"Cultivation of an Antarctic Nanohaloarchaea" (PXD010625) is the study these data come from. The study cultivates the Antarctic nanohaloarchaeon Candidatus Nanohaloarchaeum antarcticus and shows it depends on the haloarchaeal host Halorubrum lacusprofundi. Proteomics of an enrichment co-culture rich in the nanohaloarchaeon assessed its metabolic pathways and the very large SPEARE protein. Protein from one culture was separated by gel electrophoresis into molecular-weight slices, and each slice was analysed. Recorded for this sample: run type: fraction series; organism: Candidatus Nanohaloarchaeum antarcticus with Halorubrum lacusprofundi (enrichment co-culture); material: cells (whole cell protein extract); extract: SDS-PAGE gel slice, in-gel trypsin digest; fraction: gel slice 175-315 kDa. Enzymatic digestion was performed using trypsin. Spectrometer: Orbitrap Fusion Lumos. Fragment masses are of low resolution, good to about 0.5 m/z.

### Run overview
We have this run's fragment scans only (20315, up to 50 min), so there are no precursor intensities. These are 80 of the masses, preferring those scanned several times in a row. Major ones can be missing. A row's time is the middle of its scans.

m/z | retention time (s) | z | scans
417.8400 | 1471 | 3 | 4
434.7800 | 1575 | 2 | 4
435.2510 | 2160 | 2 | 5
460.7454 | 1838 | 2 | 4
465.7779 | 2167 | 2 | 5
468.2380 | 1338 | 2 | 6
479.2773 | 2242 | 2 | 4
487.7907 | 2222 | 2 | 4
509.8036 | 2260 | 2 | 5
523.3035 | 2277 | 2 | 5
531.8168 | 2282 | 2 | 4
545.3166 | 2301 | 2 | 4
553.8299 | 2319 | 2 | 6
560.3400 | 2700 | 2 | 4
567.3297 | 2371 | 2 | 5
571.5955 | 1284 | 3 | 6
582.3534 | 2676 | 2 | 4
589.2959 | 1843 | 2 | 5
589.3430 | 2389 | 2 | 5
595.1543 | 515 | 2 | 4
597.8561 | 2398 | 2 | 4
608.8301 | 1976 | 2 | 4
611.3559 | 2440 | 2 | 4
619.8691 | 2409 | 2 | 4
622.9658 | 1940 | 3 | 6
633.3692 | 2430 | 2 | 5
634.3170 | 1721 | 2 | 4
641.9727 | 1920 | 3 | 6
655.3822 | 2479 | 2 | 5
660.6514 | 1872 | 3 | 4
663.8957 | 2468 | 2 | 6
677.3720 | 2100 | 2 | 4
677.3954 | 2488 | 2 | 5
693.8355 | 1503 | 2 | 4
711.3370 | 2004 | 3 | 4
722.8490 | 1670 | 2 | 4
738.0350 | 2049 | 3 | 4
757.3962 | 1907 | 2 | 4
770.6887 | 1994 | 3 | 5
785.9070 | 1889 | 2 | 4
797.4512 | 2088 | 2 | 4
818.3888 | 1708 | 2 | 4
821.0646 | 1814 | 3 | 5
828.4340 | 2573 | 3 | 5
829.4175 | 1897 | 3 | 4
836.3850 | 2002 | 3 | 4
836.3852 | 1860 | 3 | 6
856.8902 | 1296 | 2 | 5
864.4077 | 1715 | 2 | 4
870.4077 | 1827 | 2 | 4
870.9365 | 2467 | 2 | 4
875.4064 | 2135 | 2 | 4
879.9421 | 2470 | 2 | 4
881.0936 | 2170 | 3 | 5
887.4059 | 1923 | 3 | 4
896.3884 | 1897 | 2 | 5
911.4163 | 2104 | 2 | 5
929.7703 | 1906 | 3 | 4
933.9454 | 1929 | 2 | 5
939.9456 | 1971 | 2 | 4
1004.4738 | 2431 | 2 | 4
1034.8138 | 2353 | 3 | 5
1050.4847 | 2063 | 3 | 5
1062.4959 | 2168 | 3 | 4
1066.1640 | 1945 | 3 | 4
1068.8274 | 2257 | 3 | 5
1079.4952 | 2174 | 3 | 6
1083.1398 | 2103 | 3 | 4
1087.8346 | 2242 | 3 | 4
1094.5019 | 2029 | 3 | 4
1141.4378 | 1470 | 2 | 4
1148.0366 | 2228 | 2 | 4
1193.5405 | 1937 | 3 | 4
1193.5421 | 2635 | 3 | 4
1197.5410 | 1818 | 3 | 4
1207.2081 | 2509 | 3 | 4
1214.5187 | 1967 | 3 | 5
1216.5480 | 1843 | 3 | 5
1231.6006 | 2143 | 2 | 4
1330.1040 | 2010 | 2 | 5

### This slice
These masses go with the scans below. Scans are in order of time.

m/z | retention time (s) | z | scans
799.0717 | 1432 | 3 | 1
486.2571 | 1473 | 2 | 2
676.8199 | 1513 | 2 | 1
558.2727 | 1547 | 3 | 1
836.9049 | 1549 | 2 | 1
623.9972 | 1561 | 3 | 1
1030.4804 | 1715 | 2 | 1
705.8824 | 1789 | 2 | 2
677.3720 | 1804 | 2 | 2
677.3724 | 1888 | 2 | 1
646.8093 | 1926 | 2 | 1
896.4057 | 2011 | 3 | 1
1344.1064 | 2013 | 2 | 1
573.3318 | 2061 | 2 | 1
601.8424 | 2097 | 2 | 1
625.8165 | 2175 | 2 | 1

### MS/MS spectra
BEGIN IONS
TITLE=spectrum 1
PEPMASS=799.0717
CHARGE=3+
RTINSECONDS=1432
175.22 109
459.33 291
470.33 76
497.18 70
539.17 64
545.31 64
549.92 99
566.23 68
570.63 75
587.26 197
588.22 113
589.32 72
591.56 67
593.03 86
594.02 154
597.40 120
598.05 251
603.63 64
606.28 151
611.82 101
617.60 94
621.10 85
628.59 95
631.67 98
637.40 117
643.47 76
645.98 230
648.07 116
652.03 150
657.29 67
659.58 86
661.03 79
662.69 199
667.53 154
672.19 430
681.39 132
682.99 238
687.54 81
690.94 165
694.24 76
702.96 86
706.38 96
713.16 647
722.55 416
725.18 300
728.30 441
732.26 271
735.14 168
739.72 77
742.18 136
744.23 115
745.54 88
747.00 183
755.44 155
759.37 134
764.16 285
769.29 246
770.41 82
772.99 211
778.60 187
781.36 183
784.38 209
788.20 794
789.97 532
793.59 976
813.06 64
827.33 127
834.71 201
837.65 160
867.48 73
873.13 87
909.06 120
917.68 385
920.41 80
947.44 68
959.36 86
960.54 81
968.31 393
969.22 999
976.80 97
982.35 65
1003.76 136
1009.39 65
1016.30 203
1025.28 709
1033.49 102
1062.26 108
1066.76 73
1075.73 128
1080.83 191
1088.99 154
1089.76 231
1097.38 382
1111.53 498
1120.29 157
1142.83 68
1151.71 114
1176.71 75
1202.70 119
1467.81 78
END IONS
Assigned peaks: nothing assigned
Likeliest peptide: no confident match

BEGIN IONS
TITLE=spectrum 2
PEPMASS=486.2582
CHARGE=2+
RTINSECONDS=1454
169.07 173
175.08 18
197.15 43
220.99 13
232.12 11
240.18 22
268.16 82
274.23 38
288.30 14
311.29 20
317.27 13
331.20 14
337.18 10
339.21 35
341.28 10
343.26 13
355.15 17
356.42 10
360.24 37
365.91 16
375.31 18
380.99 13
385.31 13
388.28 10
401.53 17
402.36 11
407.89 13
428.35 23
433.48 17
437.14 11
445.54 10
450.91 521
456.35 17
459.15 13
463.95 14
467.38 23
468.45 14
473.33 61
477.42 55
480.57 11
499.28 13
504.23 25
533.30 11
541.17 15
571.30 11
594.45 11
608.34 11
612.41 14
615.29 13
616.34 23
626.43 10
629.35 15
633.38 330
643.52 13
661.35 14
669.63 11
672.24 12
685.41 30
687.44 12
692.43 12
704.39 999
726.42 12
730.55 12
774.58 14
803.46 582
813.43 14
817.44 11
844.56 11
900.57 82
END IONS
Assigned peaks:
mz,ion
169.07,b2
240.18,a3
268.16,b3
311.29,a4
339.21,b4
360.24,y3
450.91,y8++
473.33,y4
477.42,precursor-H2O++
616.34,y5-NH3
633.38,y5
704.39,y6
803.46,y7
900.57,y8
Likeliest peptide: APVAC(+57.02)INAR [0.99]

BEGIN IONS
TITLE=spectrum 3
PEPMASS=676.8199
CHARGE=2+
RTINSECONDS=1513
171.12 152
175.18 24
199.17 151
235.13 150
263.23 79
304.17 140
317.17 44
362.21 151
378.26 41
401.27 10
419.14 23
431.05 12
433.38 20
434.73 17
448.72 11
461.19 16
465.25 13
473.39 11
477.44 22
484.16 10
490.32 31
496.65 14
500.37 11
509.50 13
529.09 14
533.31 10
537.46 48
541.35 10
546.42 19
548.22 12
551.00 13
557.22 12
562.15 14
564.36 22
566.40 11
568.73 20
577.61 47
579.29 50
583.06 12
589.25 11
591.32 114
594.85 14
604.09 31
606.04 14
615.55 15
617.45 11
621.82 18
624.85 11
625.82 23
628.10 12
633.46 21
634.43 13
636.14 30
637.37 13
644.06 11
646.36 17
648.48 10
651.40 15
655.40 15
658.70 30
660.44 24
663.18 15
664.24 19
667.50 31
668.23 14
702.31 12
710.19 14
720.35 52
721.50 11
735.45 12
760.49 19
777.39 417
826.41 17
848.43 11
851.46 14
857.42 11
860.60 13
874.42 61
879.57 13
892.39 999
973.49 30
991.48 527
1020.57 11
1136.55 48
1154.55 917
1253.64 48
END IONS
Assigned peaks:
mz,ion
171.12,a2
175.18,y1
199.17,b2
304.17,y2
362.21,b3
419.14,y3
490.32,y4
591.32,y5
633.46,b6
720.35,y6
721.50,y6 13C
777.39,y7
874.42,y8-H2O
892.39,y8
973.49,y9-H2O
991.48,y9
1136.55,y10-H2O
1154.55,y10
1253.64,y11
Likeliest peptide: VVYVDGETADER [0.99]

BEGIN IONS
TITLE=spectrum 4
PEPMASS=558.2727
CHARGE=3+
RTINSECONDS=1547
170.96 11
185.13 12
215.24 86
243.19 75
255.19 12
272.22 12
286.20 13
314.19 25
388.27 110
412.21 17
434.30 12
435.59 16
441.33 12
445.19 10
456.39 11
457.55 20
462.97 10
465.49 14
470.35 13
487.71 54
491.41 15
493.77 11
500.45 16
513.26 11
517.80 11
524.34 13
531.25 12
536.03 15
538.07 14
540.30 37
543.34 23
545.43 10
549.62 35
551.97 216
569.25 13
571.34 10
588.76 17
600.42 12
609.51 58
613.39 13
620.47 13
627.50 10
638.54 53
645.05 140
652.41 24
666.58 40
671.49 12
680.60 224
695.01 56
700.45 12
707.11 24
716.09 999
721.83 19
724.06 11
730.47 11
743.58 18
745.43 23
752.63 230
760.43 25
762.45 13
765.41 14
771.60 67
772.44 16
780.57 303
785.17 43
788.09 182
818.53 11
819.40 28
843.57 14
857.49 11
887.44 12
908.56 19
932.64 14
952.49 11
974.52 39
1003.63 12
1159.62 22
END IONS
Assigned peaks:
mz,ion
215.24,a2
243.19,b2
314.19,b3
487.71,y8++
551.97,y9++
609.51,y10++
645.05,y11++
680.60,y12++
707.11,y13-H2O++
716.09,y13++
771.60,y14-H2O++
780.57,y14++
974.52,y8
Likeliest peptide: LEAAADQRGDTSWPR [0.99]

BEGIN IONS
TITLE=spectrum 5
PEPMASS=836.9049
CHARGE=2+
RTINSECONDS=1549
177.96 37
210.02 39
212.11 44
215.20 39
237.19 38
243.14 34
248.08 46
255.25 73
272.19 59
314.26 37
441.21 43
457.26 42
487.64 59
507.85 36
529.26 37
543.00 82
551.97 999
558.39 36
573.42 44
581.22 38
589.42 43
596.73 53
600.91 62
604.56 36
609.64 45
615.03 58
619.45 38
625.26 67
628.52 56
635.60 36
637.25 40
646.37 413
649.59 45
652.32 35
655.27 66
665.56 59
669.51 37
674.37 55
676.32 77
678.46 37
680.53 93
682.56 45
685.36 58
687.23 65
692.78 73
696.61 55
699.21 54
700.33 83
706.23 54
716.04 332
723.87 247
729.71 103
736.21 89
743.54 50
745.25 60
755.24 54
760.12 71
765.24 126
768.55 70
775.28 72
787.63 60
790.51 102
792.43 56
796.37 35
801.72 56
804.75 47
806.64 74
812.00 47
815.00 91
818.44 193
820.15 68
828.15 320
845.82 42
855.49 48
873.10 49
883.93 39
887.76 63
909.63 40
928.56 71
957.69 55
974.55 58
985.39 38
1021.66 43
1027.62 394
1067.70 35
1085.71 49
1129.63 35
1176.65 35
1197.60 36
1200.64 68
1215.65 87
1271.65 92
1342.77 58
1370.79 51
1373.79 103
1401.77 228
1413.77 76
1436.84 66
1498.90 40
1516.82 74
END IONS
The same neutral mass as scan 4, in a different charge state and at about the same time. Shared peaks include scan 4's b2, b3, y8, y9++, y12++ and y13++.
Assigned peaks:
mz,ion
215.20,a2
243.14,b2
255.25,y2-NH3
272.19,y2
314.26,b3
543.00,y9-H2O++
551.97,y9++
646.37,y5
680.53,y12++
716.04,y13++
818.44,y7
828.15,precursor-H2O++
855.49,b8
974.55,y8
1027.62,b10
1197.60,b12-H2O
1200.64,y10-NH3
1215.65,b12
1271.65,y11-NH3
1342.77,y12-NH3
1373.79,a13
1401.77,b13
1413.77,y13-NH3
1498.90,b14
Likeliest peptide: LEAAADQRGDTSWPR [0.99]

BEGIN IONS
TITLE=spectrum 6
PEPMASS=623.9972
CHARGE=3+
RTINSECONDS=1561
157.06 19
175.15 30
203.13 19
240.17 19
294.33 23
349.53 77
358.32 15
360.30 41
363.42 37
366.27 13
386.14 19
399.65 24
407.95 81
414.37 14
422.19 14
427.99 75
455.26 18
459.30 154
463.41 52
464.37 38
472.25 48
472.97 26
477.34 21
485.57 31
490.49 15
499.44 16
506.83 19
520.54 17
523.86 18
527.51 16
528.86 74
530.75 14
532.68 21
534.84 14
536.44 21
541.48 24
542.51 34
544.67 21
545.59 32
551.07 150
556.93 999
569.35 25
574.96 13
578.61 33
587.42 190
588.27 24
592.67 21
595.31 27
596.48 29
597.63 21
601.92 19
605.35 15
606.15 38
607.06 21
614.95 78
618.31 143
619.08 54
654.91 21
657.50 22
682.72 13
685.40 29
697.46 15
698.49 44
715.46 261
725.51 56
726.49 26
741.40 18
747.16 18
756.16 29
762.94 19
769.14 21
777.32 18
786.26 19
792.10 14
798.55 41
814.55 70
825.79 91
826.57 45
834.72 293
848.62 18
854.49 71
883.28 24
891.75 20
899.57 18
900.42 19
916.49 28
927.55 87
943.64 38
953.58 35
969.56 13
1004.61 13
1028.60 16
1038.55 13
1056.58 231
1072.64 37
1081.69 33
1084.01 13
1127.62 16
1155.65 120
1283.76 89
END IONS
Assigned peaks:
mz,ion
294.33,y5++
360.30,y3
407.95,y7++
459.30,y4
472.25,y8++
551.07,y14-H2O+++ or y14-NH3+++
556.93,y14+++
587.42,y5
588.27,y5 13C
618.31,precursor-H2O+++
685.40,b6
698.49,y6-NH3
715.46,y6
756.16,b13++
798.55,b7
814.55,y7
825.79,y14-H2O++
834.72,y14++
927.55,b8
943.64,y8
1056.58,b9
1072.64,y9
1155.65,b10
1283.76,b11
Likeliest peptide: SDPTRQLEEVQKVNAR [0.99]

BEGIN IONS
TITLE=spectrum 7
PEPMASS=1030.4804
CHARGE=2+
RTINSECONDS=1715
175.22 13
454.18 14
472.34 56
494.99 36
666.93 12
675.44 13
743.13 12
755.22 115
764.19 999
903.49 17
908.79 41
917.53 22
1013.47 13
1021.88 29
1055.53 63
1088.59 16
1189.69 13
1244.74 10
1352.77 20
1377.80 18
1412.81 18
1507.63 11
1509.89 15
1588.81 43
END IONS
Assigned peaks:
mz,ion
175.22,y1
472.34,y4
755.22,y15-H2O++
764.19,y15++
908.79,y18++
1055.53,b11-NH3
1588.81,b16
Likeliest peptide: (+42.01)-SDSSDPPAASDRSSADLLAR [0.90]

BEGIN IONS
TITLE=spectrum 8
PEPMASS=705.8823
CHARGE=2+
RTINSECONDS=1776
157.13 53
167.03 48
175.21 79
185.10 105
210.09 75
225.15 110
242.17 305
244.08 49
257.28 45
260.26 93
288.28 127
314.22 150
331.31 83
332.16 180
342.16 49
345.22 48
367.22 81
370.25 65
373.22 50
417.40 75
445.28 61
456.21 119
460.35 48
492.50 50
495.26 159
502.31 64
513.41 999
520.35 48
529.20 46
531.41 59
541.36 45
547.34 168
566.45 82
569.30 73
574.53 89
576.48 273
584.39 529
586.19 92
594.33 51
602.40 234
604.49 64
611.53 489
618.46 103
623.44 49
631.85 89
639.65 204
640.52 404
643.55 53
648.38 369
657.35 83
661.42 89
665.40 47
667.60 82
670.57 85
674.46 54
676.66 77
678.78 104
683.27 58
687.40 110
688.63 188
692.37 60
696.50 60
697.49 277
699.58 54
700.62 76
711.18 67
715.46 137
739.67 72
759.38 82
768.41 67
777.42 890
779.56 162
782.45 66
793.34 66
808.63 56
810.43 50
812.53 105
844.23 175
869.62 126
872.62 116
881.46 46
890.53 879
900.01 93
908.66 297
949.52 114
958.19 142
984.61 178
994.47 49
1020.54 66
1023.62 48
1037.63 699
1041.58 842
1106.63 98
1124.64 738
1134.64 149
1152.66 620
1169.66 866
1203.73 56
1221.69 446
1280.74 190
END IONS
Assigned peaks:
mz,ion
225.15,b2-NH3
242.17,b2
260.26,y2
370.25,b3
495.26,y5-H2O
513.41,y5
584.39,y6
640.52,y12-H2O++
697.49,y7
810.43,b7-NH3
869.62,y8
881.46,b8-NH3
984.61,y9
1023.62,y10-H2O
1041.58,y10
1134.64,b11-NH3
1152.66,y11-NH3
1169.66,y11
Likeliest peptide: IQQGDD(+57.02)LAPGVLK [0.50] / IQQGD(+57.02)DLAPGVLK [0.25] / anything else [0.25]
Too few site-determining ions to place the modification firmly.

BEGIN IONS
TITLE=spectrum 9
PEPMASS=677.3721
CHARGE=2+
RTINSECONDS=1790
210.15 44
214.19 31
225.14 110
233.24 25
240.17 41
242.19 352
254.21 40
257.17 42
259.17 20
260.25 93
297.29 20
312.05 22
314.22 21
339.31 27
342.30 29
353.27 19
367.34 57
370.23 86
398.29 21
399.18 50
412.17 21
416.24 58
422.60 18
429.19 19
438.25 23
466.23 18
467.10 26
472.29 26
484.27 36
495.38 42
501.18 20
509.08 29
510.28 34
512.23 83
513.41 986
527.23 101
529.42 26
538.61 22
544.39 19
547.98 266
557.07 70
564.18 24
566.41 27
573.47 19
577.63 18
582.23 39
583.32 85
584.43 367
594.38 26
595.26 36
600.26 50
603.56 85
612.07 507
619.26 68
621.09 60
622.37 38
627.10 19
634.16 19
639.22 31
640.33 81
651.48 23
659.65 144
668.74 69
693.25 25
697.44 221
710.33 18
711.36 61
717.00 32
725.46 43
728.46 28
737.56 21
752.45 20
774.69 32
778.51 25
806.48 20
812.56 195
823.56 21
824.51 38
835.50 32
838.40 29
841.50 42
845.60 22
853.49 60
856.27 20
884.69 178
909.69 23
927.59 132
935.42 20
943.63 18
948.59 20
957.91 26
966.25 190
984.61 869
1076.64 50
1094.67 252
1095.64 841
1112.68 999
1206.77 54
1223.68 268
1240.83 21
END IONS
Assigned peaks:
mz,ion
214.19,a2
225.14,b2-NH3
242.19,b2
260.25,y2
353.27,b3-NH3
370.23,b3
495.38,y5-H2O
513.41,y5
547.98,y11-H2O++
566.41,y6-H2O
584.43,y6
612.07,y12-H2O++
640.33,b6-NH3
697.44,y7
752.45,b7-H2O
812.56,y8
824.51,b8-NH3
841.50,b8
927.59,y9
984.61,y10
1076.64,b11-H2O
1094.67,b11 or y11-H2O
1095.64,y11-NH3
1112.68,y11
1223.68,y12-NH3
Likeliest peptide: IQQGDDLAPGVLK [0.99]

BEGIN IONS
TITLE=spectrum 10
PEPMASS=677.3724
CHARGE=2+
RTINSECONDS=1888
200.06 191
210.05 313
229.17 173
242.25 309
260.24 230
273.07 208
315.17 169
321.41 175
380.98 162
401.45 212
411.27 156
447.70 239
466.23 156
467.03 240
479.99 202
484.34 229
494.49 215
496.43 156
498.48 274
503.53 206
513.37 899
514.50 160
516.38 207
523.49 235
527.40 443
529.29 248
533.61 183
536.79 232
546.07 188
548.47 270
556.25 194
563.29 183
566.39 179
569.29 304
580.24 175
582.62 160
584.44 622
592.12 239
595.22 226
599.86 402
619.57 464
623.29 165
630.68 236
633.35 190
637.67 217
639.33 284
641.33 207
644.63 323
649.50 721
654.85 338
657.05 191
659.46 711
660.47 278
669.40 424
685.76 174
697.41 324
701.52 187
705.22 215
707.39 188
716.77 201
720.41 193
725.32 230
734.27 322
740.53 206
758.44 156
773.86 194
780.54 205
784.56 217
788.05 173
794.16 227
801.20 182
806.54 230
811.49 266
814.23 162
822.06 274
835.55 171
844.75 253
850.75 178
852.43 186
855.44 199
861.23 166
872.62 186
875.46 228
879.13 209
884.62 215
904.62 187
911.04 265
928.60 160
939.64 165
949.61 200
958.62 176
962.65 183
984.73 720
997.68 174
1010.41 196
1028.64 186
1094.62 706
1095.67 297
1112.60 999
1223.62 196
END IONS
Same precursor as scan 9, but 2 min later. Recurring here: that scan's b2, y2, y5, y6, y7, y10 and y11.
Assigned peaks:
mz,ion
242.25,b2
260.24,y2
513.37,y5
514.50,y5 13C
584.44,y6
639.33,b6-H2O
697.41,y7
984.73,y10
1094.62,b11
1095.67,b11 13C
1112.60,y11
Likeliest peptide: IQQGDDLAPGVLK [0.95]

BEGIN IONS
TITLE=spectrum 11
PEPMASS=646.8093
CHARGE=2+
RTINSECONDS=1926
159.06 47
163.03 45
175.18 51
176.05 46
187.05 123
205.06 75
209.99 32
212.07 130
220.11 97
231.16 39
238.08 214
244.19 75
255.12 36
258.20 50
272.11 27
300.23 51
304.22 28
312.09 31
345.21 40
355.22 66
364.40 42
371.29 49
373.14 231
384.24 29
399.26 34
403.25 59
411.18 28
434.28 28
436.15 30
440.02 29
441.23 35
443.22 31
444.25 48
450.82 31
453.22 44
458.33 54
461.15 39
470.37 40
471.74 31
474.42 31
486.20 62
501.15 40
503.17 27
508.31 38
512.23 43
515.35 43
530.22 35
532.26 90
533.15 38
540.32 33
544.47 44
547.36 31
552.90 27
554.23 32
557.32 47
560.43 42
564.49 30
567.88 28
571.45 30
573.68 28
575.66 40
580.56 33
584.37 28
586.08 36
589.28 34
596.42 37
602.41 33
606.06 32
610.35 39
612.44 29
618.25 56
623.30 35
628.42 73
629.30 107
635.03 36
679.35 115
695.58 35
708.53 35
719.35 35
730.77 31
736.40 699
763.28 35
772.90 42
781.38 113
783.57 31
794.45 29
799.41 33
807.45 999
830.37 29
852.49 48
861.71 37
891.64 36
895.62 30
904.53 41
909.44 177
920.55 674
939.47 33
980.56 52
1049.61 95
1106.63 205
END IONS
Assigned peaks:
mz,ion
159.06,a2
175.18,y1
187.05,b2
244.19,b3
304.22,y2
345.21,a4
355.22,b4-H2O
373.14,b4
403.25,y3
458.33,a5
486.20,b5
532.26,y4
533.15,y4 13C
557.32,b6
679.35,y5
719.35,y6-NH3
736.40,y6
807.45,y7
920.55,y8
1049.61,y9
1106.63,y10
Likeliest peptide: DAGEIAGFEVER [0.99]

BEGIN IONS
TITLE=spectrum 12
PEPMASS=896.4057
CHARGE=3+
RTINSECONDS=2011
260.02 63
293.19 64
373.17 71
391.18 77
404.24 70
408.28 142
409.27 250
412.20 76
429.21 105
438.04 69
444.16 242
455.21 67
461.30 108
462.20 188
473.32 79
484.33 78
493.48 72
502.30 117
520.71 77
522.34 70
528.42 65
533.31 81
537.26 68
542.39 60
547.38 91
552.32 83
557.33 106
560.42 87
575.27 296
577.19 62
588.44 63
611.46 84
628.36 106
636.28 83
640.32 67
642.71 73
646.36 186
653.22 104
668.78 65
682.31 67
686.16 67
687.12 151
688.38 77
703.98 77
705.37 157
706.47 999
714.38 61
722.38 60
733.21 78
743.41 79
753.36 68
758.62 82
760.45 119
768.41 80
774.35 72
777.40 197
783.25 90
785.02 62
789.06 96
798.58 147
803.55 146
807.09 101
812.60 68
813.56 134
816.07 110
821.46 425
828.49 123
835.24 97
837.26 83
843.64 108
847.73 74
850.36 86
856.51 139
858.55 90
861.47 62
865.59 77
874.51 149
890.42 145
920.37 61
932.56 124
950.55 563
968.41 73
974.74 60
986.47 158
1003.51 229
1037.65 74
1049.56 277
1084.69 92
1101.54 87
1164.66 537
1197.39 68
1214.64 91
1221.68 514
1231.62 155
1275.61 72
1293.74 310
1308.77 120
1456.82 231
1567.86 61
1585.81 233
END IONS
Assigned peaks:
mz,ion
373.17,b3-H2O
391.18,b3
409.27,y3
444.16,b4-H2O
462.20,b4
502.30,b9++
522.34,y4
557.33,b5-H2O
575.27,b5
628.36,b6-H2O
646.36,b6
688.38,y6-H2O
706.47,y6
743.41,b7-NH3
753.36,b13-H2O++
760.45,b7
803.55,y7-H2O
821.46,y7
856.51,b8-H2O
874.51,b8
890.42,precursor-H2O+++
932.56,y8-H2O
950.55,y8
986.47,b9-NH3
1003.51,b9
1049.56,y9
1164.66,y10
1221.68,b21++
1231.62,b11
1293.74,y11
1456.82,y12
1585.81,y13
Likeliest peptide: C(+57.02)ETAIANNEVEYEDVEDPSIYVK [0.99]

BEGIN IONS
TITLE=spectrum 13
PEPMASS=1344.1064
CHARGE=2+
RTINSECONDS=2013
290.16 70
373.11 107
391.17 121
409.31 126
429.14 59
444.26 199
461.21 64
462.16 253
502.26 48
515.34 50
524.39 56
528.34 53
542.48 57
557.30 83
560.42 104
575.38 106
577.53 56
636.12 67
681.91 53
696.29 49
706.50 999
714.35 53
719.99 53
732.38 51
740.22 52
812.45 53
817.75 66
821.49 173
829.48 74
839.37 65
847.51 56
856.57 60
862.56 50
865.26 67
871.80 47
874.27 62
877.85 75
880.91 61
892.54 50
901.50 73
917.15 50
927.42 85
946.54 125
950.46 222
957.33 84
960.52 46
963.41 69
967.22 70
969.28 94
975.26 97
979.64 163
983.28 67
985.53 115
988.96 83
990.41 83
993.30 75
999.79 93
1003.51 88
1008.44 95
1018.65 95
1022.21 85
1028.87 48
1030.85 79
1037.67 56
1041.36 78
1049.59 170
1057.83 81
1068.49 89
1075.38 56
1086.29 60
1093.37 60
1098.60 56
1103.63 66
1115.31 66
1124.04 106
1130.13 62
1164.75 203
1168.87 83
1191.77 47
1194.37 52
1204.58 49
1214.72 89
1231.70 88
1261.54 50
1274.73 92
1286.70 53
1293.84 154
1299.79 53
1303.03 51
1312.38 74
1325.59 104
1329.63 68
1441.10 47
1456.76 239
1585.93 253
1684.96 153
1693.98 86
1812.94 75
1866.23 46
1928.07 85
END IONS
Same neutral mass as scan 12, at another charge and at about the same time. Shared peaks include that scan's y6, y7, y8, y9, y10, y11, y12 and y13.
Assigned peaks:
mz,ion
290.16,b2
373.11,b3-H2O
391.17,b3
409.31,y3
444.26,b4-H2O
462.16,b4
557.30,b5-H2O
575.38,b5
706.50,y6
732.38,a7
821.49,y7
856.57,b8-H2O
874.27,b8
950.46,y8
985.53,b9-H2O
1003.51,b9
1049.59,y9
1164.75,y10
1214.72,b11-NH3
1231.70,b11
1293.84,y11
1456.76,y12
1585.93,y13
1684.96,y14
1928.07,y16
Likeliest peptide: C(+57.02)ETAIANNEVEYEDVEDPSIYVK [0.99]

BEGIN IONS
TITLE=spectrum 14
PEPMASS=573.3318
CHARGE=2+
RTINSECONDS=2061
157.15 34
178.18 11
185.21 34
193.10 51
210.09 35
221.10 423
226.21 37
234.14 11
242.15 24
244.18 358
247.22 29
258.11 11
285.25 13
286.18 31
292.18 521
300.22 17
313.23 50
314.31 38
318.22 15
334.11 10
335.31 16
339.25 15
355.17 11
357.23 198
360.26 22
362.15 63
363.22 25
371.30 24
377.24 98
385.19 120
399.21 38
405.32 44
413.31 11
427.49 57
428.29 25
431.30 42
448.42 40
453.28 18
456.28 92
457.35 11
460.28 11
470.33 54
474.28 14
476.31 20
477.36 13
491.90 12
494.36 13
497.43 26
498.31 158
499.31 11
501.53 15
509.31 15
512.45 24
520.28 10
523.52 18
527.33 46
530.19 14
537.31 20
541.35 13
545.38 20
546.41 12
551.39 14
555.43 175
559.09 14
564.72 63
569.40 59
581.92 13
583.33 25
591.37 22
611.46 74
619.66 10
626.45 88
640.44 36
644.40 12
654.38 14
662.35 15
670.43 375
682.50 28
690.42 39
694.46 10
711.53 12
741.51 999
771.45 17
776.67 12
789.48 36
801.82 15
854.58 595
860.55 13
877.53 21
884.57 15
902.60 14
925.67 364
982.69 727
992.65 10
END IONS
Assigned peaks:
mz,ion
193.10,a2
221.10,b2
226.21,y2-H2O
244.18,y2
292.18,b3
357.23,y3
371.30,y7++
377.24,a4
405.32,b4
456.28,y4
457.35,y4 13C
555.43,y5
591.37,b6
670.43,y6
690.42,b7
741.51,y7
789.48,b8
854.58,y8
925.67,y9
982.69,y10
Likeliest peptide: YGALADVVLPK [0.99]

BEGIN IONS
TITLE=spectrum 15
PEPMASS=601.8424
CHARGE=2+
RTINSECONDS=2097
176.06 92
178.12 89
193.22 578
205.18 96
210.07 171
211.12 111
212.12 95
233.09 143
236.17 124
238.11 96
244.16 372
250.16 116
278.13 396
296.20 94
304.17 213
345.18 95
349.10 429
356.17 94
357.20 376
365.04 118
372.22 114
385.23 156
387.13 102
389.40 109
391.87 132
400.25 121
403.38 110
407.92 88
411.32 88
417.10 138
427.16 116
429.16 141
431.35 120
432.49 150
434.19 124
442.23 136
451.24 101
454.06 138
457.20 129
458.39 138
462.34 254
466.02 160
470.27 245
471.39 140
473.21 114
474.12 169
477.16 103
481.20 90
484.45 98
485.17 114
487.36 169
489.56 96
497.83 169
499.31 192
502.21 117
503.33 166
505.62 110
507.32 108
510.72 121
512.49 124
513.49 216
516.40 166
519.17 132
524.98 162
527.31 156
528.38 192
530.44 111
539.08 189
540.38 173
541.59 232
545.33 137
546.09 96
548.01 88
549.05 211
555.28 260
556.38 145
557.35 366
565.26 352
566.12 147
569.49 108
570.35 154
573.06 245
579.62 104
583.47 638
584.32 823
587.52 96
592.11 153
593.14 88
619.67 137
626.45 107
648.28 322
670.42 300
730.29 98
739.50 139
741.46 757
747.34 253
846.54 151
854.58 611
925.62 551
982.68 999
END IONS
Against scan 14, the neutral mass is about 57.02 Da heavier. Recurring here: scan 14's y2, y3, y6, y7, y8, y9 and y10. Moved by the same mass: scan 14's b2 to 278.13, b3 to 349.10, b4 to 462.34, b6 to 648.28, b7 to 747.34.
Assigned peaks:
mz,ion
193.22,a1
244.16,y2
250.16,a2
278.13,b2
349.10,b3
357.20,y3
462.34,b4
648.28,b6
670.42,y6
741.46,y7
747.34,b7
846.54,b8
854.58,y8
925.62,y9
982.68,y10
Likeliest peptide: (+57.02)-YGALADVVLPK [0.85] / anything else [0.15]

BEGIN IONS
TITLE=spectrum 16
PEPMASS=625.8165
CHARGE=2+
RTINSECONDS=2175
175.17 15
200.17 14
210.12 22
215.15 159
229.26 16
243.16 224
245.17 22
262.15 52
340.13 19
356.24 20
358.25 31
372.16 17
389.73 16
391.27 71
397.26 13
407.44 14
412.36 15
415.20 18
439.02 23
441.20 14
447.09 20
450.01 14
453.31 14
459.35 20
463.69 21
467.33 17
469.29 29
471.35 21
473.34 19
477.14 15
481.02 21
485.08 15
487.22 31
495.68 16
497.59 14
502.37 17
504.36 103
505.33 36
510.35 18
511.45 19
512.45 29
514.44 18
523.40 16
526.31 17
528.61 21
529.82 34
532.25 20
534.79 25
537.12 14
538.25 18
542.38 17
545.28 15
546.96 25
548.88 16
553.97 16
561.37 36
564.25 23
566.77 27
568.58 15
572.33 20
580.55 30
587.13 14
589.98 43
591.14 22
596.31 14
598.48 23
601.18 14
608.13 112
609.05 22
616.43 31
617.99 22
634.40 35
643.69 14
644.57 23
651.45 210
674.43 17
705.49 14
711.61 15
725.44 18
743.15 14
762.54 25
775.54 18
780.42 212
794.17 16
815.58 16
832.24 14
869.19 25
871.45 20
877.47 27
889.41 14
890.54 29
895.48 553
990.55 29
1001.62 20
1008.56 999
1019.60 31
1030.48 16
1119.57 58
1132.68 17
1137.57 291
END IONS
Assigned peaks:
mz,ion
215.15,a2
243.16,b2
245.17,y2-NH3
262.15,y2
391.27,y3
471.35,b4
487.22,y4-NH3
504.36,y4
505.33,y4 13C
572.33,a5
634.40,y5-NH3
651.45,y5
780.42,y6
877.47,y7-H2O
895.48,y7
990.55,y8-H2O
1008.56,y8
1119.57,y9-H2O
1137.57,y9
Likeliest peptide: IELDEFLESR [0.99]

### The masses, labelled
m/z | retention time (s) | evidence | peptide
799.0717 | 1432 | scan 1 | no label
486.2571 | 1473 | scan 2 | APVAC(+57.02)INAR
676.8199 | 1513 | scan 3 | VVYVDGETADER
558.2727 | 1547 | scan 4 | LEAAADQRGDTSWPR
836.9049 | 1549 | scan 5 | LEAAADQRGDTSWPR
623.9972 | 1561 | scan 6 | SDPTRQLEEVQKVNAR
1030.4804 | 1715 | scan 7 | (+42.01)-SDSSDPPAASDRSSADLLAR
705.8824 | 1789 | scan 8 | IQQGDD(+57.02)LAPGVLK (only a guess)
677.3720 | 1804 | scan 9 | IQQGDDLAPGVLK
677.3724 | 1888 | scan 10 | IQQGDDLAPGVLK
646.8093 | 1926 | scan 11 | DAGEIAGFEVER
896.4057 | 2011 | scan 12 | C(+57.02)ETAIANNEVEYEDVEDPSIYVK
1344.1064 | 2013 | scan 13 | C(+57.02)ETAIANNEVEYEDVEDPSIYVK
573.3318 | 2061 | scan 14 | YGALADVVLPK
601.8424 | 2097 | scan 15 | (+57.02)-YGALADVVLPK
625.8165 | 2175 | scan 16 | IELDEFLESR